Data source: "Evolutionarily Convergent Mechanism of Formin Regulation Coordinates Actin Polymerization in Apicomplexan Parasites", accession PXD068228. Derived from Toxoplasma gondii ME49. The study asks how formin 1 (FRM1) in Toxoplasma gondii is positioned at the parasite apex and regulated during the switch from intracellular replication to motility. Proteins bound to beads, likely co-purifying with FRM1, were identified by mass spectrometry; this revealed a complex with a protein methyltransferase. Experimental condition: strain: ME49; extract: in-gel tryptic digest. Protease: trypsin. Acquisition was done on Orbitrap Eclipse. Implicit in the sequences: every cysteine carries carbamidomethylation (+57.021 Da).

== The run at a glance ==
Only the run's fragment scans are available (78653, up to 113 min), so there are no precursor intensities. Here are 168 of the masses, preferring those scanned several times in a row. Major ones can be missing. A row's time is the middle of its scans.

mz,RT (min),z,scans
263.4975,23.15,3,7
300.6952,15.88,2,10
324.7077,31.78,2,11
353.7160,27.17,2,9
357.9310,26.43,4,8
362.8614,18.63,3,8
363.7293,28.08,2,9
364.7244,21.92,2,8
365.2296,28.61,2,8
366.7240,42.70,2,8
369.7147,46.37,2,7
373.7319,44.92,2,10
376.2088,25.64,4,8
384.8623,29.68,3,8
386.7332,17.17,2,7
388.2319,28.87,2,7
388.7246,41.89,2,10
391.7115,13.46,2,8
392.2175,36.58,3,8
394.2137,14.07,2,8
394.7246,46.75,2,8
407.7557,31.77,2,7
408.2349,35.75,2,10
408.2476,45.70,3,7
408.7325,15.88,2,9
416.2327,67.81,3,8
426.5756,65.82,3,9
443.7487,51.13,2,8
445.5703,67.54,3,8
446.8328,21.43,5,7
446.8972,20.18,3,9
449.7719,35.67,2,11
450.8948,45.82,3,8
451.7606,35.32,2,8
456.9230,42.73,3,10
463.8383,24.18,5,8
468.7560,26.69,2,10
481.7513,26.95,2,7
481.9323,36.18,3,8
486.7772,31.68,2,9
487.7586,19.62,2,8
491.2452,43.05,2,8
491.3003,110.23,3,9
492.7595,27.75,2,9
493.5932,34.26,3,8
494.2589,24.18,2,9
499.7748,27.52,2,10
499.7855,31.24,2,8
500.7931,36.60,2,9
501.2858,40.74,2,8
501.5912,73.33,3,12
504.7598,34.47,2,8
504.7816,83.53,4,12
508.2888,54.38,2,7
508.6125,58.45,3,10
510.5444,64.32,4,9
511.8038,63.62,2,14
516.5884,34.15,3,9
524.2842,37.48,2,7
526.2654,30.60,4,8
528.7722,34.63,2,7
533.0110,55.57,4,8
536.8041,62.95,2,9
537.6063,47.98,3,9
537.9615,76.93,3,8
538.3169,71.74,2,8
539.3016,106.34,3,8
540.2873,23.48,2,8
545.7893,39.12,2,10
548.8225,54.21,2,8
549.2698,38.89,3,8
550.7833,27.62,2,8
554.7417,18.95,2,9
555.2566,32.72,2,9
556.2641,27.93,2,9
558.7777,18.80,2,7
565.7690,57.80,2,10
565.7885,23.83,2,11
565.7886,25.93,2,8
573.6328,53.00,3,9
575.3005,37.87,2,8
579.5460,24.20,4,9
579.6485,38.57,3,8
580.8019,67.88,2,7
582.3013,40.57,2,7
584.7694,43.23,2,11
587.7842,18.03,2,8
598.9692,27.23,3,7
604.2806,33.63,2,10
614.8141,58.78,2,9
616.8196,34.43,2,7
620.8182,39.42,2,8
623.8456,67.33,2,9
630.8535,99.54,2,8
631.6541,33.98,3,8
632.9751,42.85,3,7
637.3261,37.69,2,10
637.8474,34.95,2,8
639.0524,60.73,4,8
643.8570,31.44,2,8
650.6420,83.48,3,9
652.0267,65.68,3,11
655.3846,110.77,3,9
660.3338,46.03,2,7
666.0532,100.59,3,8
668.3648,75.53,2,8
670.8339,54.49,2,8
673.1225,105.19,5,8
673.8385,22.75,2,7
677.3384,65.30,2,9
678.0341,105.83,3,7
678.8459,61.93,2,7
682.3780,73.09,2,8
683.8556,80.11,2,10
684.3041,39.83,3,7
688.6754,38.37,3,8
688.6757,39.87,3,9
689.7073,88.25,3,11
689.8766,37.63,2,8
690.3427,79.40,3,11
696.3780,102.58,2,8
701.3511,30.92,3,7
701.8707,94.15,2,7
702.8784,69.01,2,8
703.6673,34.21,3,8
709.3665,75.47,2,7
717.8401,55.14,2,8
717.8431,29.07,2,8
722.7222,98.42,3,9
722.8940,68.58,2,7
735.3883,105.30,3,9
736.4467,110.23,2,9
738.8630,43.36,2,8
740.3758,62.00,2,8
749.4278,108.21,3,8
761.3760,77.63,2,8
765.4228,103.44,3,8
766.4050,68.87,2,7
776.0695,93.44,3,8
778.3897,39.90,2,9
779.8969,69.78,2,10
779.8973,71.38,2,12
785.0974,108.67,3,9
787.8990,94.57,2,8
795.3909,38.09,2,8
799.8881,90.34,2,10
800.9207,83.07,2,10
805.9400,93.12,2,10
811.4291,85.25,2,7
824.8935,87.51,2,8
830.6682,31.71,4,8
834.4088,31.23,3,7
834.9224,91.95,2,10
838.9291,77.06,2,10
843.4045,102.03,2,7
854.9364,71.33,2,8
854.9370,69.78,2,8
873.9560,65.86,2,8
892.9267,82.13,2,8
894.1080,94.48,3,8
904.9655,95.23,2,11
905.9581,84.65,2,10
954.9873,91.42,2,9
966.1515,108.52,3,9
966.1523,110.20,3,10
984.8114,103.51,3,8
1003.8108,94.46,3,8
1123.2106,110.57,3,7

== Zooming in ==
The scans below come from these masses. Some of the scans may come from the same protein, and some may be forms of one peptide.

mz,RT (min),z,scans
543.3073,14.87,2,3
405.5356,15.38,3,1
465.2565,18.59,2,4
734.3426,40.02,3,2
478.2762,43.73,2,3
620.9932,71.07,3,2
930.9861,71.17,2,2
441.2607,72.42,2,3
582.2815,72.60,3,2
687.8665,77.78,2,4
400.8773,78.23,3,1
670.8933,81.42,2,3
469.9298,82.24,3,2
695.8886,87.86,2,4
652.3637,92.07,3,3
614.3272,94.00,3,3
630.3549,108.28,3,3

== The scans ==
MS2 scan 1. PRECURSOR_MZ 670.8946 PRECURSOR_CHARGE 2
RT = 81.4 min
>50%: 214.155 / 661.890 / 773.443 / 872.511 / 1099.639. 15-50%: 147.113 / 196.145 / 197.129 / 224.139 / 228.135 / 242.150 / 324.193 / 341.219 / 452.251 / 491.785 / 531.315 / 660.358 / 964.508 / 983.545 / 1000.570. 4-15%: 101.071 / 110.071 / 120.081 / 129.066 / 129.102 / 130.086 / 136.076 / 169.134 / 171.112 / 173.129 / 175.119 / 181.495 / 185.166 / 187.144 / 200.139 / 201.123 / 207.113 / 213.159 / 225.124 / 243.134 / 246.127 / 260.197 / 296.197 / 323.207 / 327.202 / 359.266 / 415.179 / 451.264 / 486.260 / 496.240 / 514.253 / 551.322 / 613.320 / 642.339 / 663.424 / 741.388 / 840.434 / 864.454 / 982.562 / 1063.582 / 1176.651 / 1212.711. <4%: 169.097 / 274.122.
Likeliest peptide: QIVQVLEGDVLK
P(correct): 0.99
Assignments:
* 147.11 = y1
* 260.20 = y2
* 359.27 = y3
* 531.32 = y5
* 660.36 = y6
* 773.44 = y7
* 872.51 = y8
* 1000.57 = y9
* 1099.64 = y10
* 1212.71 = y11
* 242.15 = b2
* 341.22 = b3
* 129.10 = y1-18
* 130.09 = y1-17
* 982.56 = y9-18
* 983.55 = y9-17
* 491.79 = y9-18^2
* 224.14 = b2-18
* 225.12 = b2-17
* 323.21 = b3-18
* 324.19 = b3-17
* 451.26 = b4-18
* 452.25 = b4-17
* 551.32 = b5-17
* 663.42 = b6-18
* 964.51 = b9-18
* 1063.58 = b10-18
* 101.07 = a1
* 214.16 = a2
* 661.89 = precursor-18^2
* 185.17 = int IV-28
* 200.14 = int VQ-28
* 213.16 = int IV
* 228.14 = int VQ
* 243.13 = int LE
* 327.20 = int VQV

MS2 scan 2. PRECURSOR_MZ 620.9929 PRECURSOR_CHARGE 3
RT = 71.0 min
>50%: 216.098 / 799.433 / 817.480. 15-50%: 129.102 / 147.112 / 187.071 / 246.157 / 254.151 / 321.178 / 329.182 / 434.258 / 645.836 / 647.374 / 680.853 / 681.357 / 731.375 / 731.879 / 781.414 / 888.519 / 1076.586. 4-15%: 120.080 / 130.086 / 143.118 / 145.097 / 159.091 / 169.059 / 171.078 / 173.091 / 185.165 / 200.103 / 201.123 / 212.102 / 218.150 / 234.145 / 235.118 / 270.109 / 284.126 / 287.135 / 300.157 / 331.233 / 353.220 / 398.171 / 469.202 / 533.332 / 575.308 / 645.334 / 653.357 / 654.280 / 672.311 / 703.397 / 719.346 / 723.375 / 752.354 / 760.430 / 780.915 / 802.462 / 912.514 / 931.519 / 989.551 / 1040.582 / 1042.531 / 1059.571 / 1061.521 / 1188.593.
Likeliest peptide: ESAQAQGLSTAGLNVLSSK
P(correct): 0.99
Assignments:
* 147.11 = y1
* 234.15 = y2
* 321.18 = y3
* 434.26 = y4
* 533.33 = y5
* 647.37 = y6
* 817.48 = y8
* 888.52 = y9
* 989.55 = y10
* 1076.59 = y11
* 129.10 = y1-18
* 130.09 = y1-17
* 1059.57 = y11-17
* 270.11 = b3-18
* 398.17 = b4-18
* 469.20 = b5-18
* 654.28 = b7-18
* 287.14 = int SAQ

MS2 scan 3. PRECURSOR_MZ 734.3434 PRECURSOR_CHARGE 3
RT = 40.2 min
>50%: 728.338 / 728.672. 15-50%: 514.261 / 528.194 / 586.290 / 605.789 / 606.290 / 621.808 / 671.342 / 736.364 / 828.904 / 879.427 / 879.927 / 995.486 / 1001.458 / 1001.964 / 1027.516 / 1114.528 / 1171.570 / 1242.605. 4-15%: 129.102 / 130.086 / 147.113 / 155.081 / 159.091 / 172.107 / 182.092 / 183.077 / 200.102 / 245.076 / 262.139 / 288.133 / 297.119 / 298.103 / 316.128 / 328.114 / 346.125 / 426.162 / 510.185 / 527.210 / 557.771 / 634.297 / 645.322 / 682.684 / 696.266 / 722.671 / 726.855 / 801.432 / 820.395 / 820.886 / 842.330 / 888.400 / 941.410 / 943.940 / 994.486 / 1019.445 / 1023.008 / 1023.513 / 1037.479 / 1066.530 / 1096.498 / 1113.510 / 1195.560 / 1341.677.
Likeliest peptide: QADETWEVAGSPERPTGQDK
P(correct): 0.99
Assignments:
* 147.11 = y1
* 262.14 = y2
* 645.32 = y6
* 801.43 = y7
* 1027.52 = y9
* 514.26 = y9^2
* 557.77 = y10^2
* 1171.57 = y11
* 586.29 = y11^2
* 1242.61 = y12
* 621.81 = y12^2
* 1341.68 = y13
* 671.34 = y13^2
* 828.90 = y15^2
* 879.43 = y16^2
* 943.94 = y17^2
* 1001.46 = y18^2
* 200.10 = b2
* 129.10 = y1-18
* 130.09 = y1-17
* 726.86 = y14-18^2
* 820.40 = y15-17^2
* 182.09 = b2-18
* 183.08 = b2-17
* 297.12 = b3-18
* 298.10 = b3-17
* 426.16 = b4-18
* 527.21 = b5-18
* 528.19 = b5-17
* 842.33 = b7-18
* 941.41 = b8-18
* 1019.45 = b19-17^2
* 172.11 = a2
* 728.34 = precursor-18^3
* 728.67 = precursor-17^3
* 245.08 = int DE
* 288.13 = int TW
* 316.13 = int WE
* 328.11 = int DET-18
* 346.13 = int DET
* 159.09 = imm(W)
* 879.93 = y16^2 M+1
* 1001.96 = y18^2 M+1

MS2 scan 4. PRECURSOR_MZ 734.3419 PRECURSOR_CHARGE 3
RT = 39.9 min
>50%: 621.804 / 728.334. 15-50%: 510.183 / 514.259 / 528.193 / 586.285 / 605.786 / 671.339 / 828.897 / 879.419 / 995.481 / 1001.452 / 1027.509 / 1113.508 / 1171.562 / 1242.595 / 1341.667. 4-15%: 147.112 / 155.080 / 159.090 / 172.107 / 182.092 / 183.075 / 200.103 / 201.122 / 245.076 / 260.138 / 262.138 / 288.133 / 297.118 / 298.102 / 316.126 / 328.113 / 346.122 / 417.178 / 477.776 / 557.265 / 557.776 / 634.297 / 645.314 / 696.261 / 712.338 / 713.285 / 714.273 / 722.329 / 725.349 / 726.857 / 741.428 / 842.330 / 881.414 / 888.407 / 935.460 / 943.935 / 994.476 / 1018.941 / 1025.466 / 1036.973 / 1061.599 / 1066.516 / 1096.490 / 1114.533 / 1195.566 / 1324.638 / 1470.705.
Same precursor as scan 3 and at about the same time. Recurring here: scan 3's y12, y12^2, y13, y13^2, y15^2, y16^2, y17^2 and y18^2.
Likeliest peptide: QADETWEVAGSPERPTGQDK
P(correct): 0.99
Assignments:
* 147.11 = y1
* 262.14 = y2
* 645.31 = y6
* 1027.51 = y9
* 514.26 = y9^2
* 1114.53 = y10
* 557.78 = y10^2
* 1171.56 = y11
* 586.29 = y11^2
* 1242.60 = y12
* 621.80 = y12^2
* 1341.67 = y13
* 671.34 = y13^2
* 1470.71 = y14
* 828.90 = y15^2
* 879.42 = y16^2
* 943.94 = y17^2
* 1001.45 = y18^2
* 1036.97 = y19^2
* 200.10 = b2
* 1324.64 = y13-17
* 726.86 = y14-18^2
* 182.09 = b2-18
* 183.08 = b2-17
* 297.12 = b3-18
* 298.10 = b3-17
* 528.19 = b5-17
* 713.29 = b6-18
* 714.27 = b6-17
* 842.33 = b7-18
* 1018.94 = b19-18^2
* 172.11 = a2
* 728.33 = precursor-18^3
* 245.08 = int DE
* 260.14 = int TW-28
* 288.13 = int TW
* 316.13 = int WE
* 328.11 = int DET-18
* 346.12 = int DET
* 159.09 = imm(W)

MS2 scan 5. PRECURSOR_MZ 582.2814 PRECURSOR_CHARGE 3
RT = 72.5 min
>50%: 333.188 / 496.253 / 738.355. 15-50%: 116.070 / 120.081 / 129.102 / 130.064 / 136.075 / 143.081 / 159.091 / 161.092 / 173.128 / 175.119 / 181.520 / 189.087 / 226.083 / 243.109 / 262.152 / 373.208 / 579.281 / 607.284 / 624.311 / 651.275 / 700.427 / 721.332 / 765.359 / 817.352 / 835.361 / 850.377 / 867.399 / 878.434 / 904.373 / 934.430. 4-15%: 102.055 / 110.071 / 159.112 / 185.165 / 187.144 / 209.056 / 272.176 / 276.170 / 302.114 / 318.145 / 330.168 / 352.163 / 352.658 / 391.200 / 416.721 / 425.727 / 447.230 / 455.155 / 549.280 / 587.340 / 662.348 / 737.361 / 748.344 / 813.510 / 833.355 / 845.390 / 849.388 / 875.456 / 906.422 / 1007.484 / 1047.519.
Likeliest peptide: STFKDWLENQYASR
P(correct): 0.99
Assignments:
* 175.12 = y1
* 262.15 = y2
* 333.19 = y3
* 496.25 = y4
* 624.31 = y5
* 738.36 = y6
* 867.40 = y7
* 189.09 = b2
* 579.28 = b5
* 765.36 = b6
* 1007.48 = b8
* 607.28 = y5-17
* 721.33 = y6-17
* 849.39 = y7-18
* 850.38 = y7-17
* 318.15 = b3-18
* 161.09 = a2
* 737.36 = a6
* 243.11 = int NQ
* 276.17 = int FK
* 302.11 = int DW
* 391.20 = int FKD
* 102.06 = imm(E)
* 120.08 = imm(F)
* 136.08 = imm(Y)
* 159.09 = imm(W)

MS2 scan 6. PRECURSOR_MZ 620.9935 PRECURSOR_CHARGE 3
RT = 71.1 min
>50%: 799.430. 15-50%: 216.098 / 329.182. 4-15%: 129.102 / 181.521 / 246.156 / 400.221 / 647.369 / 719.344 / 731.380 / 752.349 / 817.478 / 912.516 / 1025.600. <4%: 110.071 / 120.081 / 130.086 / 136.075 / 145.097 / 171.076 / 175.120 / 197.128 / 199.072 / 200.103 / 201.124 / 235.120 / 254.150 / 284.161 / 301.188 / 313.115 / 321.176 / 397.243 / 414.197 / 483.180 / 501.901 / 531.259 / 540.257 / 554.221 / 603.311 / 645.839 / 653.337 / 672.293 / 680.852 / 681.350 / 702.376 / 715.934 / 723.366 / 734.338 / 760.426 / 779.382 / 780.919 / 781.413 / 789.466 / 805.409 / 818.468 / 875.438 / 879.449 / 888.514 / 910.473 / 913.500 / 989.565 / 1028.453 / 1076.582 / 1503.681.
Same precursor as scan 2 and at about the same time. Recurring here: that scan's y3, y6, y8, y9, y10 and y11.
Likeliest peptide: ESAQAQGLSTAGLNVLSSK
P(correct): 0.90
Assignments:
* 321.18 = y3
* 647.37 = y6
* 817.48 = y8
* 888.51 = y9
* 989.57 = y10
* 1076.58 = y11
* 672.29 = b7
* 129.10 = y1-18
* 130.09 = y1-17
* 199.07 = b2-18

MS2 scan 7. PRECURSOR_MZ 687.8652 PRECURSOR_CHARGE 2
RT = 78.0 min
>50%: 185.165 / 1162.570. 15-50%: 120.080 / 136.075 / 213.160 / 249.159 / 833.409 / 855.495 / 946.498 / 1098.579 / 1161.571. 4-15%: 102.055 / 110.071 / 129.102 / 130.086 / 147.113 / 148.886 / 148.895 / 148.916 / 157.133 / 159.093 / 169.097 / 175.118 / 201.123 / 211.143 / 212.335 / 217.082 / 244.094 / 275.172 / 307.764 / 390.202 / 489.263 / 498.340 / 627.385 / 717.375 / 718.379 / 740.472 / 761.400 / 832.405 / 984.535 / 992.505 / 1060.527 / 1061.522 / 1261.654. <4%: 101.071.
Likeliest peptide: LYNEDLEPLLR
P(correct): 0.99
Assignments:
* 175.12 = y1
* 498.34 = y4
* 627.39 = y5
* 740.47 = y6
* 855.50 = y7
* 984.54 = y8
* 1098.58 = y9
* 1261.65 = y10
* 249.16 = a2
* 102.06 = imm(E)
* 136.08 = imm(Y)
Likely co-fragmented peptide: VITDLDDIVDGAK [z=2] - y1 147.11, b2 213.16, y3 275.17, y4 390.20, y7 717.38, y8 832.41, y11 1161.57

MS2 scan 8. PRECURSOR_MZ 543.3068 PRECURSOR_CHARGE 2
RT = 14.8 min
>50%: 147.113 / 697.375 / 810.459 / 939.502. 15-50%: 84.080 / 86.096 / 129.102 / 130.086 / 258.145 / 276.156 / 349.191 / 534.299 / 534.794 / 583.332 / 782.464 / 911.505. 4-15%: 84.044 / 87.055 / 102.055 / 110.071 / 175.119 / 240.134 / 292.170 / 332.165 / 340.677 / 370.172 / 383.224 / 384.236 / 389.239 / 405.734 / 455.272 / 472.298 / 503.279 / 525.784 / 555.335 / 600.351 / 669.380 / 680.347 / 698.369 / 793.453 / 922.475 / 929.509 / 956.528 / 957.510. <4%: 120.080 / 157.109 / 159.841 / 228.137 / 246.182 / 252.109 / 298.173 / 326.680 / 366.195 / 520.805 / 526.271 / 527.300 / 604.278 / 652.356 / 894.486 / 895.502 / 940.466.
Likeliest peptide: RLNAQNLEK
P(correct): 0.99
Assignments:
* 147.11 = y1
* 276.16 = y2
* 389.24 = y3
* 503.28 = y4
* 929.51 = y8
* 384.24 = b3
* 455.27 = b4
* 228.14 = b4^2
* 583.33 = b5
* 292.17 = b5^2
* 697.38 = b6
* 349.19 = b6^2
* 810.46 = b7
* 405.73 = b7^2
* 939.50 = b8
* 129.10 = y1-18
* 130.09 = y1-17
* 258.15 = y2-18
* 680.35 = b6-17
* 340.68 = b6-17^2
* 922.48 = b8-17
* 555.34 = a5
* 669.38 = a6
* 782.46 = a7
* 911.51 = a8
* 534.30 = precursor-18^2
* 534.79 = precursor-17^2
* 84.04 = imm(E-18)
* 84.08 = imm(K-17)
* 86.10 = imm(L/I)
* 87.06 = imm(N)
* 102.06 = imm(E)

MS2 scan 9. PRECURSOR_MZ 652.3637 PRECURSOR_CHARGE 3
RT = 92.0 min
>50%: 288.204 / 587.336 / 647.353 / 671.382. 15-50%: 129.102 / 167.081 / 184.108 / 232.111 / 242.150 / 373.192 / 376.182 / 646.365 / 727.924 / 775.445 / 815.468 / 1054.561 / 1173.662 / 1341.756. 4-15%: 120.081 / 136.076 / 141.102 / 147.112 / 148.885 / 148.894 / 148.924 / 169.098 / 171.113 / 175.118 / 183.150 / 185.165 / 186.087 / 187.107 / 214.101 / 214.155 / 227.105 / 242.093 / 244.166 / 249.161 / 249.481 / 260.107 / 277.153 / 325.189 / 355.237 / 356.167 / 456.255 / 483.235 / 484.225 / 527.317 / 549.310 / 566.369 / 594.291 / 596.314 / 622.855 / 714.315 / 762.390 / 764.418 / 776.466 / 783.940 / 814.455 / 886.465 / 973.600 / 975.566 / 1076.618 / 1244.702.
Likeliest peptide: QMLQLPAPTSLKPFDLR
P(correct): 0.99
Assignments:
* 175.12 = y1
* 288.20 = y2
* 647.35 = y5
* 775.45 = y6
* 975.57 = y8
* 1076.62 = y9
* 1173.66 = y10
* 587.34 = y10^2
* 1244.70 = y11
* 622.86 = y11^2
* 1341.76 = y12
* 671.38 = y12^2
* 727.92 = y13^2
* 260.11 = b2
* 373.19 = b3
* 242.09 = b2-18
* 356.17 = b3-17
* 483.24 = b4-18
* 484.23 = b4-17
* 764.42 = b7-18
* 232.11 = a2
* 646.37 = precursor-18^3
* 141.10 = int PA-28
* 169.10 = int PA
* 214.16 = int LQ-28
* 242.15 = int LQ
* 355.24 = int LQL
* 527.32 = int PTSLK
* 120.08 = imm(F)

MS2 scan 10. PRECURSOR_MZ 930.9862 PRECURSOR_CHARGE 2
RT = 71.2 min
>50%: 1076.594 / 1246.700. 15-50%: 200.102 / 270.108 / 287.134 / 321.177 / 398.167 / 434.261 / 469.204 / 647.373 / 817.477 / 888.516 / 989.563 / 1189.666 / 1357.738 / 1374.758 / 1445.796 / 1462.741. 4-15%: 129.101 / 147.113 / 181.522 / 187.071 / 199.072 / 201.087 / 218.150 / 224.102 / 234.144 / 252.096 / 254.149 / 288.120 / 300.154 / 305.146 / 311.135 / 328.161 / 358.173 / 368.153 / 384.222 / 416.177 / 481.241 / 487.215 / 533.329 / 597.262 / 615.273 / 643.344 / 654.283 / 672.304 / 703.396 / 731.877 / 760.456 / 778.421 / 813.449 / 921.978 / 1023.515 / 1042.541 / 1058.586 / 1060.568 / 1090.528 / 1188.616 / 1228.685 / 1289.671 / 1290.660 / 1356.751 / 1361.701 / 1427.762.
The same neutral mass as scan 6, in a different charge state and at about the same time. The peaks in common include scan 6's y3, y6, y8, y9, y10 and y11.
Likeliest peptide: ESAQAQGLSTAGLNVLSSK
P(correct): 0.99
Assignments:
* 147.11 = y1
* 234.14 = y2
* 321.18 = y3
* 434.26 = y4
* 533.33 = y5
* 647.37 = y6
* 760.46 = y7
* 817.48 = y8
* 888.52 = y9
* 989.56 = y10
* 1076.59 = y11
* 1246.70 = y13
* 1374.76 = y14
* 1445.80 = y15
* 288.12 = b3
* 416.18 = b4
* 487.22 = b5
* 615.27 = b6
* 129.10 = y1-18
* 1058.59 = y11-18
* 1228.69 = y13-18
* 1356.75 = y14-18
* 1357.74 = y14-17
* 778.42 = y16-18^2
* 199.07 = b2-18
* 270.11 = b3-18
* 398.17 = b4-18
* 469.20 = b5-18
* 597.26 = b6-18
* 654.28 = b7-18
* 921.98 = precursor-18^2
* 200.10 = int AQ
* 287.13 = int SAQ
* 328.16 = int QAQ
* 358.17 = int SAQA
* 384.22 = int GLNV

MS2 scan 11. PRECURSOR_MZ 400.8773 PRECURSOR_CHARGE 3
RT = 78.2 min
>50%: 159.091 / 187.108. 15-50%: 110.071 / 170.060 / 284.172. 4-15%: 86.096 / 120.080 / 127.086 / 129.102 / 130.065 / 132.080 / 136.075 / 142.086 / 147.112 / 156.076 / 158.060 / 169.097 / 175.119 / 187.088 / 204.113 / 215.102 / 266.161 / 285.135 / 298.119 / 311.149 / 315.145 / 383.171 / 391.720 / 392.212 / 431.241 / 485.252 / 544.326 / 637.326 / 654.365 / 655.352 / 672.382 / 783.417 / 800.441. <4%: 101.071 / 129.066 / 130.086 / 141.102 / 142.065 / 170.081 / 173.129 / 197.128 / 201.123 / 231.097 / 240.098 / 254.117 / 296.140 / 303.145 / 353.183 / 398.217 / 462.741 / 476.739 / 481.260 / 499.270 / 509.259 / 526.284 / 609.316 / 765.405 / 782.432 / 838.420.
Likeliest peptide: DVWQQLFHK
P(correct): 0.99
Assignments:
* 147.11 = y1
* 284.17 = y2
* 431.24 = y3
* 544.33 = y4
* 672.38 = y5
* 800.44 = y6
* 215.10 = b2
* 129.10 = y1-18
* 130.09 = y1-17
* 266.16 = y2-18
* 655.35 = y5-17
* 783.42 = y6-17
* 392.21 = y6-17^2
* 485.25 = y7-17^2
* 383.17 = b3-18
* 187.11 = a2
* 285.14 = int FH
* 315.15 = int WQ
* 398.22 = int LFH
* 86.10 = imm(L/I)
* 101.07 = imm(Q)
* 110.07 = imm(H)
* 120.08 = imm(F)
* 159.09 = imm(W)

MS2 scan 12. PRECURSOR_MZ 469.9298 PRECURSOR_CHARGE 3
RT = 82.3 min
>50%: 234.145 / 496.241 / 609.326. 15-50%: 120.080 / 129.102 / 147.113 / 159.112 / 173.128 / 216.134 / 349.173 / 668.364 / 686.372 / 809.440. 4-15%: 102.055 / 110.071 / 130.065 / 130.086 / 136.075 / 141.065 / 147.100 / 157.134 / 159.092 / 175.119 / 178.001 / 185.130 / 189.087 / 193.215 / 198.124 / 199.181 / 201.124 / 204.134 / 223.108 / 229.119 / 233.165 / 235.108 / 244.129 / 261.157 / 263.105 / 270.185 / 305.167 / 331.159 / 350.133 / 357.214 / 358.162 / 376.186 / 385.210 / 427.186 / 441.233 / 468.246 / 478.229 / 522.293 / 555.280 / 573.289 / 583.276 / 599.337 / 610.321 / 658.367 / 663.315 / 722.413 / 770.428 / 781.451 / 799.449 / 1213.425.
Likeliest peptide: LKDLESILFDSK
P(correct): 0.99
Assignments:
* 147.11 = y1
* 234.15 = y2
* 349.17 = y3
* 496.24 = y4
* 609.33 = y5
* 305.17 = y5^2
* 722.41 = y6
* 809.44 = y7
* 357.21 = b3
* 599.34 = b5
* 686.37 = b6
* 799.45 = b7
* 129.10 = y1-18
* 130.09 = y1-17
* 216.13 = y2-18
* 331.16 = y3-18
* 478.23 = y4-18
* 668.36 = b6-18
* 781.45 = b7-18
* 173.13 = int SI-28
* 201.12 = int SI
* 229.12 = int DL
* 235.11 = int FD-28
* 244.13 = int KD
* 263.11 = int FD
* 350.13 = int FDS
* 358.16 = int DLE
* 376.19 = int LFD
* 102.06 = imm(E)
* 120.08 = imm(F)

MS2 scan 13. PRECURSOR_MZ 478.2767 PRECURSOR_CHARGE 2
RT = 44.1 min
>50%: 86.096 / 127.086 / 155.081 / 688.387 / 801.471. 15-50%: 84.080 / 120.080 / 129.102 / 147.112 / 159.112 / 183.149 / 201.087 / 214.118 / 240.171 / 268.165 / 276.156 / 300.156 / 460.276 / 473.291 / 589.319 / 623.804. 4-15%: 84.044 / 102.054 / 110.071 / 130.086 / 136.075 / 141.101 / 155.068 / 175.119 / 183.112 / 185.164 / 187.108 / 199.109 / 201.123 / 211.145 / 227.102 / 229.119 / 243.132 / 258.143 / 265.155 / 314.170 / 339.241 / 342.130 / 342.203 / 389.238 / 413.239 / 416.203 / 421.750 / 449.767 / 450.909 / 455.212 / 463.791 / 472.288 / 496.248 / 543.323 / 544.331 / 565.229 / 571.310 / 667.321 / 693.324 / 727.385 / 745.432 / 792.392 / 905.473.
Likeliest peptide: GPIVEALEK
P(correct): 0.99
Assignments:
* 147.11 = y1
* 276.16 = y2
* 389.24 = y3
* 460.28 = y4
* 589.32 = y5
* 688.39 = y6
* 801.47 = y7
* 449.77 = y8^2
* 155.08 = b2
* 268.17 = b3
* 129.10 = y1-18
* 130.09 = y1-17
* 258.14 = y2-18
* 571.31 = y5-18
* 127.09 = a2
* 240.17 = a3
* 183.15 = int PI-28
* 201.09 = int EA
* 201.12 = int VE-28
* 211.15 = int PI
* 229.12 = int VE
* 243.13 = int LE
* 300.16 = int VEA
* 314.17 = int EAL
* 342.20 = int IVE
* 413.24 = int IVEA
* 84.04 = imm(E-18)
* 84.08 = imm(K-17)
* 86.10 = imm(L/I)
* 102.05 = imm(E)
Likely co-fragmented peptide: VSPEDIVKCEEK [z=3] - b2 187.11, y4 565.23, y5 693.32, y6 792.39, y7 905.47

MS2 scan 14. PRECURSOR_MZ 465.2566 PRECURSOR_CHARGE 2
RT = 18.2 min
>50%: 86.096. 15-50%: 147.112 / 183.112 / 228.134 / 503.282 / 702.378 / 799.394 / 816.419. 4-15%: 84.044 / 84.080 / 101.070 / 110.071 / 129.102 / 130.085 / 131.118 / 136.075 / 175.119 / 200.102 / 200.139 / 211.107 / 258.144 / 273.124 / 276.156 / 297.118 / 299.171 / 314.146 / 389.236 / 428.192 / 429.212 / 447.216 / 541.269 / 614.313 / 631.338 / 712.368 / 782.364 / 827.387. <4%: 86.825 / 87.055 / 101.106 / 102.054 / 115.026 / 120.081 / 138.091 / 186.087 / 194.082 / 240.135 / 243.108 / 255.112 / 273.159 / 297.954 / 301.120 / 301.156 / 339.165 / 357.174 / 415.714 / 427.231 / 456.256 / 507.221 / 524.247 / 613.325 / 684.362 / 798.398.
Compared with scan 8, the neutral mass is about 156.10 Da lighter. Recurring here: scan 8's y1, y2, y3 and y4. Moved by the same mass: that scan's b3 to 228.13 (b2 here), b4 to 299.17 (b3 here), b5 to 427.23 (b4 here), b6 to 541.27 (b5 here).
Likeliest peptide: LNAQNLEK
P(correct): 0.99
Assignments:
* 147.11 = y1
* 276.16 = y2
* 389.24 = y3
* 503.28 = y4
* 631.34 = y5
* 702.38 = y6
* 816.42 = y7
* 228.13 = b2
* 299.17 = b3
* 427.23 = b4
* 541.27 = b5
* 129.10 = y1-18
* 130.09 = y1-17
* 258.14 = y2-18
* 613.33 = y5-18
* 614.31 = y5-17
* 684.36 = y6-18
* 799.39 = y7-17
* 211.11 = b2-17
* 524.25 = b5-17
* 200.14 = a2
* 186.09 = int NA
* 200.10 = int AQ
* 243.11 = int QN
* 314.15 = int NAQ
* 339.17 = int NLE-18
* 357.17 = int NLE
* 84.04 = imm(E-18)
* 84.08 = imm(K-17)
* 86.10 = imm(L/I)
* 87.06 = imm(N)
* 101.07 = imm(Q)
* 101.11 = imm(K)
* 102.05 = imm(E)

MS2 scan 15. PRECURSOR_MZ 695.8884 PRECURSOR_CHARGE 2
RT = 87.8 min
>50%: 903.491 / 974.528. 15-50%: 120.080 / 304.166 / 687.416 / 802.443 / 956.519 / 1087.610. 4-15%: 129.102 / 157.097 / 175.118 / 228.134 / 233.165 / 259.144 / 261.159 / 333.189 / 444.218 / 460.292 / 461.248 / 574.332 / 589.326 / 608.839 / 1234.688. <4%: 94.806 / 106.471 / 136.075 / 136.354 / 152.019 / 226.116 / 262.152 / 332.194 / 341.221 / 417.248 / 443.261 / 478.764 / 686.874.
Likeliest peptide: GVFLATDILQASR
P(correct): 0.99
Assignments:
* 175.12 = y1
* 262.15 = y2
* 333.19 = y3
* 461.25 = y4
* 574.33 = y5
* 687.42 = y6
* 802.44 = y7
* 903.49 = y8
* 974.53 = y9
* 1087.61 = y10
* 1234.69 = y11
* 157.10 = b2
* 304.17 = b3
* 417.25 = b4
* 589.33 = b6
* 444.22 = y4-17
* 956.52 = y9-18
* 478.76 = y9-18^2
* 608.84 = y11-18^2
* 129.10 = a2
* 686.87 = precursor-18^2
* 233.17 = int FL-28
* 261.16 = int FL
* 120.08 = imm(F)

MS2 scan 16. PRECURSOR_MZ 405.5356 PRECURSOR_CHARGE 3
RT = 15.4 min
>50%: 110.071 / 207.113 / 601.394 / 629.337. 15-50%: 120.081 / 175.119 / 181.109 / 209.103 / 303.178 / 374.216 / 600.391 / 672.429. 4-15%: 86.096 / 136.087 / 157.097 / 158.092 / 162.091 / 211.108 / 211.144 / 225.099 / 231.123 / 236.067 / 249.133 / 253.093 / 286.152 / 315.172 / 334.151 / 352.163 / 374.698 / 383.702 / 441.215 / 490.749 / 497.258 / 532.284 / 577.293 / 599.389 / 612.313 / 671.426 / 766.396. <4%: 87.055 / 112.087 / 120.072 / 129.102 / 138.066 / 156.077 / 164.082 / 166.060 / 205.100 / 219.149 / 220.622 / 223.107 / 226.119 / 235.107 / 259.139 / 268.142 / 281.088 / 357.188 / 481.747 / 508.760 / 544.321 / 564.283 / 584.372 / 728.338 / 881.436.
Likeliest peptide: SFVDHPQTQR
P(correct): 0.99
Assignments:
* 175.12 = y1
* 303.18 = y2
* 532.28 = y4
* 629.34 = y5
* 315.17 = y5^2
* 766.40 = y6
* 383.70 = y6^2
* 441.22 = y7^2
* 490.75 = y8^2
* 564.28 = y9^2
* 235.11 = b2
* 158.09 = y1-17
* 286.15 = y2-17
* 612.31 = y5-17
* 374.70 = y6-18^2
* 481.75 = y8-18^2
* 207.11 = a2
* 225.10 = int DH-28
* 226.12 = int PQ
* 253.09 = int DH
* 352.16 = int VDH
* 110.07 = imm(H)
* 112.09 = imm(R-17)
* 120.08 = imm(F)

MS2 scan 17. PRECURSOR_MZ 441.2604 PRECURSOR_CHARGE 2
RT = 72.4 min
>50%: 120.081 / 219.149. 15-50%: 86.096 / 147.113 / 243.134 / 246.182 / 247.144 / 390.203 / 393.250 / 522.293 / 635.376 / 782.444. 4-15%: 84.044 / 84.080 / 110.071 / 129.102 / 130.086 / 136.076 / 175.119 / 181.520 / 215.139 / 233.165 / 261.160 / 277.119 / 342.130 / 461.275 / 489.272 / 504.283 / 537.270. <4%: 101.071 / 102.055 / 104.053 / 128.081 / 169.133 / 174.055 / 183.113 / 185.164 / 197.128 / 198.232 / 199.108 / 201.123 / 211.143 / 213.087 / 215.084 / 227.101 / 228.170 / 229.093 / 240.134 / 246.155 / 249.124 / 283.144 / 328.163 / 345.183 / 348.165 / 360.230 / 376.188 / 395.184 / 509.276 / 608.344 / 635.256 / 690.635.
Likeliest peptide: VFLEFVK
P(correct): 0.99
Assignments:
* 147.11 = y1
* 246.18 = y2
* 393.25 = y3
* 522.29 = y4
* 635.38 = y5
* 782.44 = y6
* 247.14 = b2
* 360.23 = b3
* 489.27 = b4
* 129.10 = y1-18
* 130.09 = y1-17
* 228.17 = y2-18
* 504.28 = y4-18
* 219.15 = a2
* 461.28 = a4
* 215.14 = int LE-28
* 233.17 = int FL-28
* 243.13 = int LE
* 249.12 = int EF-28
* 261.16 = int FL
* 277.12 = int EF
* 376.19 = int EFV
* 390.20 = int FLE
* 537.27 = int FLEF
* 84.04 = imm(E-18)
* 84.08 = imm(K-17)
* 86.10 = imm(L/I)
* 102.06 = imm(E)
* 120.08 = imm(F)

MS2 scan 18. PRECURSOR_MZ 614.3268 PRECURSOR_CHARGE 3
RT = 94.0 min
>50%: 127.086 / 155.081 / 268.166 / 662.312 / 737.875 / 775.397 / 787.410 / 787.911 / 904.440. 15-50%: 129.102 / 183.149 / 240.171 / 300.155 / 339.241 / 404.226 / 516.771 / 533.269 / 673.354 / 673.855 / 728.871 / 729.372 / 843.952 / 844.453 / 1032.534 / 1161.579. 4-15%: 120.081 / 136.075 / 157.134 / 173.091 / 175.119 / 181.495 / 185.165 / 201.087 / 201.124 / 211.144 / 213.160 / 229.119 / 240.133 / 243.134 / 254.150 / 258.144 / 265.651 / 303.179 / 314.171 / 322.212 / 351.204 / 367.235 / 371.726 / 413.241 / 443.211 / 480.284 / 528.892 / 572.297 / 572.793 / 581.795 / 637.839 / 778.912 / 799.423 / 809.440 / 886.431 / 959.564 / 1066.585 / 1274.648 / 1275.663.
Against scan 13, the neutral mass is about 885.42 Da heavier. Recurring here: that scan's b2 and b3. Shifted by that mass: that scan's y1 to 1032.53 (y9 here), y2 to 1161.58 (y10 here).
Likeliest peptide: GPIVEALEKELEETAGR
P(correct): 0.99
Assignments:
* 175.12 = y1
* 303.18 = y3
* 404.23 = y4
* 533.27 = y5
* 662.31 = y6
* 775.40 = y7
* 904.44 = y8
* 1032.53 = y9
* 516.77 = y9^2
* 1161.58 = y10
* 637.84 = y11^2
* 673.35 = y12^2
* 737.88 = y13^2
* 787.41 = y14^2
* 843.95 = y15^2
* 155.08 = b2
* 268.17 = b3
* 367.24 = b4
* 809.44 = b8
* 1066.59 = b10
* 886.43 = y8-18
* 728.87 = y13-18^2
* 127.09 = a2
* 240.17 = a3
* 339.24 = a4
* 173.09 = int TA
* 183.15 = int PI-28
* 185.17 = int IV-28
* 201.09 = int EA
* 201.12 = int VE-28
* 211.14 = int PI
* 213.16 = int IV
* 229.12 = int VE
* 240.13 = int EK-18
* 243.13 = int LE
* 258.14 = int EK
* 300.16 = int VEA
* 314.17 = int EAL
* 413.24 = int IVEA
* 443.21 = int EALE
* 673.86 = y12^2 M+1
* 729.37 = y13-18^2 M+1
* 787.91 = y14^2 M+1
* 844.45 = y15^2 M+1

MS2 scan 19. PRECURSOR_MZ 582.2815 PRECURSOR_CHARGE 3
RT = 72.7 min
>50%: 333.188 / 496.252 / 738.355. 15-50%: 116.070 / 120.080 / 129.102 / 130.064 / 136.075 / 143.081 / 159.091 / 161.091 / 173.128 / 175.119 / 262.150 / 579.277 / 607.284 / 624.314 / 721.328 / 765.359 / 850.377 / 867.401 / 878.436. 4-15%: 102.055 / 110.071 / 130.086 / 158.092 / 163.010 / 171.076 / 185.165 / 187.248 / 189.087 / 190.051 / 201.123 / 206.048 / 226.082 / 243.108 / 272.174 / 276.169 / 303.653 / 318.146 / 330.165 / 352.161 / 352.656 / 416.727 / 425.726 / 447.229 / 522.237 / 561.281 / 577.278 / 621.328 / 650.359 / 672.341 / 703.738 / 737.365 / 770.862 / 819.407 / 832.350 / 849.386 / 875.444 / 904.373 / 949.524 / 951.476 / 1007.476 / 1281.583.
Same precursor as scan 5 and at about the same time. Shared peaks include that scan's b8, y1, y2, y3, y4, y5, y6 and y7.
Likeliest peptide: STFKDWLENQYASR
P(correct): 0.99
Assignments:
* 175.12 = y1
* 262.15 = y2
* 333.19 = y3
* 496.25 = y4
* 624.31 = y5
* 738.36 = y6
* 867.40 = y7
* 1281.58 = y10
* 189.09 = b2
* 579.28 = b5
* 765.36 = b6
* 878.44 = b7
* 1007.48 = b8
* 158.09 = y1-17
* 607.28 = y5-17
* 303.65 = y5-18^2
* 721.33 = y6-17
* 849.39 = y7-18
* 850.38 = y7-17
* 171.08 = b2-18
* 318.15 = b3-18
* 447.23 = b4-17
* 161.09 = a2
* 737.37 = a6
* 243.11 = int NQ
* 276.17 = int FK
* 577.28 = int FKDW
* 102.06 = imm(E)
* 120.08 = imm(F)
* 136.08 = imm(Y)
* 159.09 = imm(W)

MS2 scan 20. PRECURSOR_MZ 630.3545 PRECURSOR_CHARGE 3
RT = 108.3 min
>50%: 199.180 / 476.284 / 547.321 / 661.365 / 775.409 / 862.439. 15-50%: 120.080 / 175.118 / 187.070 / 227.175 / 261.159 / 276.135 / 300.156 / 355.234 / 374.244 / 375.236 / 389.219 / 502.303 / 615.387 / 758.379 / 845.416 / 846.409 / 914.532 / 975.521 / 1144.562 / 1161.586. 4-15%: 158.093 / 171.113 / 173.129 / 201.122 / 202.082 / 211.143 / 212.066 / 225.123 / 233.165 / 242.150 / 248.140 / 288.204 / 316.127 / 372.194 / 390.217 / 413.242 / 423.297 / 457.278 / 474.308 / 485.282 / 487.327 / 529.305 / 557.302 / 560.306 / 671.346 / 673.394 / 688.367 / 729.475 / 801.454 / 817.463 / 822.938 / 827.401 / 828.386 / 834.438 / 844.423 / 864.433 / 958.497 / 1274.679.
Likeliest peptide: ILQFLLGELSNNATSLR
P(correct): 0.99
Assignments:
* 175.12 = y1
* 288.20 = y2
* 375.24 = y3
* 476.28 = y4
* 547.32 = y5
* 661.37 = y6
* 775.41 = y7
* 862.44 = y8
* 975.52 = y9
* 1161.59 = y11
* 1274.68 = y12
* 227.18 = b2
* 355.23 = b3
* 502.30 = b4
* 615.39 = b5
* 914.53 = b8
* 158.09 = y1-17
* 529.31 = y5-18
* 758.38 = y7-17
* 844.42 = y8-18
* 845.42 = y8-17
* 958.50 = y9-17
* 1144.56 = y11-17
* 822.94 = y15-18^2
* 199.18 = a2
* 474.31 = a4
* 171.11 = int LG
* 173.13 = int LS-28
* 187.07 = int GE
* 201.12 = int LS
* 202.08 = int SN
* 233.17 = int FL-28
* 242.15 = int LQ
* 248.14 = int QF-28
* 261.16 = int FL
* 276.14 = int QF
* 300.16 = int LGE
* 316.13 = int SNN
* 374.24 = int FLL
* 389.22 = int LQF
* 413.24 = int LLGE
* 120.08 = imm(F)

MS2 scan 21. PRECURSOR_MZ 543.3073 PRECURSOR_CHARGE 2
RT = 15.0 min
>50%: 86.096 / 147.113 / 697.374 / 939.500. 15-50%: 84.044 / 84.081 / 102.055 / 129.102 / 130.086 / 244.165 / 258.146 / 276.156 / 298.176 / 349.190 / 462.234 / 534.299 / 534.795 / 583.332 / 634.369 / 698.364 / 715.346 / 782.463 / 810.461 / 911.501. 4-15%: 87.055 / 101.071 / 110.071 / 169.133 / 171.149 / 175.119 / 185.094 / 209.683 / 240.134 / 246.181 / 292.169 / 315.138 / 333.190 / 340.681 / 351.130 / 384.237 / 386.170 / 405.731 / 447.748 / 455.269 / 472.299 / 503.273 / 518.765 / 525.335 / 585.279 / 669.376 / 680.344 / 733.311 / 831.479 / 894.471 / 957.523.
The same precursor as scan 8 and at about the same time. Shared peaks include scan 8's b5^2, b6, b6^2, b7, b7^2, b8, y1 and y2.
Likeliest peptide: RLNAQNLEK
P(correct): 0.99
Assignments:
* 147.11 = y1
* 276.16 = y2
* 384.24 = b3
* 455.27 = b4
* 583.33 = b5
* 292.17 = b5^2
* 697.37 = b6
* 349.19 = b6^2
* 810.46 = b7
* 405.73 = b7^2
* 939.50 = b8
* 129.10 = y1-18
* 130.09 = y1-17
* 258.15 = y2-18
* 911.50 = y8-18
* 680.34 = b6-17
* 340.68 = b6-17^2
* 669.38 = a6
* 782.46 = a7
* 534.30 = precursor-18^2
* 534.80 = precursor-17^2
* 84.04 = imm(E-18)
* 84.08 = imm(K-17)
* 86.10 = imm(L/I)
* 87.06 = imm(N)
* 101.07 = imm(Q)
* 102.06 = imm(E)

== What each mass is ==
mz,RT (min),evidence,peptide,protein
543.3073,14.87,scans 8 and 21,RLNAQNLEK,Uncharacterized protein (S8ER74)
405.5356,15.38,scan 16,SFVDHPQTQR,Uncharacterized protein (S8ER74)
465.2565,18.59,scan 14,LNAQNLEK,Uncharacterized protein (S8ER74)
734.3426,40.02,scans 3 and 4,QADETWEVAGSPERPTGQDK,Uncharacterized protein (S8ER74)
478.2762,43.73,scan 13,GPIVEALEK,Uncharacterized protein (S8ER74)
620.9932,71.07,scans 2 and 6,ESAQAQGLSTAGLNVLSSK,Uncharacterized protein (S8ER74)
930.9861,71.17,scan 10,ESAQAQGLSTAGLNVLSSK,Uncharacterized protein (S8ER74)
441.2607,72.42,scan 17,VFLEFVK,Uncharacterized protein (S8ER74)
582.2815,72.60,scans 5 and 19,STFKDWLENQYASR,Uncharacterized protein (S8ER74)
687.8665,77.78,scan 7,LYNEDLEPLLR,Dense-granule antigen DG32 (S8GTZ8)
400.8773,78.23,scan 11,DVWQQLFHK,Dense-granule antigen DG32 (S8GTZ8)
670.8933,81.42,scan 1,QIVQVLEGDVLK,Uncharacterized protein (S8ER74)
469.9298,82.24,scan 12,LKDLESILFDSK,Dense-granule antigen DG32 (S8GTZ8)
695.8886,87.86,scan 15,GVFLATDILQASR,Uncharacterized protein (S8ER74)
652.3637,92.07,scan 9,QMLQLPAPTSLKPFDLR,Uncharacterized protein (S8ER74)
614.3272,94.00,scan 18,GPIVEALEKELEETAGR,Uncharacterized protein (S8ER74)
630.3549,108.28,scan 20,ILQFLLGELSNNATSLR,Uncharacterized protein (S8ER74)

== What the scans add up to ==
- Scans 1, 2, 3, 4, 5, 6, 8, 9, 10, 13, 14, 15, 16, 17, 18, 19, 20 and 21: 13 peptides of Uncharacterized protein (TGME49_314480, S8ER74). These scans cover residues 576-592, 598-614, 664-684, 691-717, 725-744, 771-804 and 808-826 of its 830 residues.
- Scans 7, 11 and 12: 3 peptides of Dense-granule antigen DG32 (TGME49_222170, S8GTZ8). These scans cover residues 136-144, 229-239 and 244-255 of its 300 residues.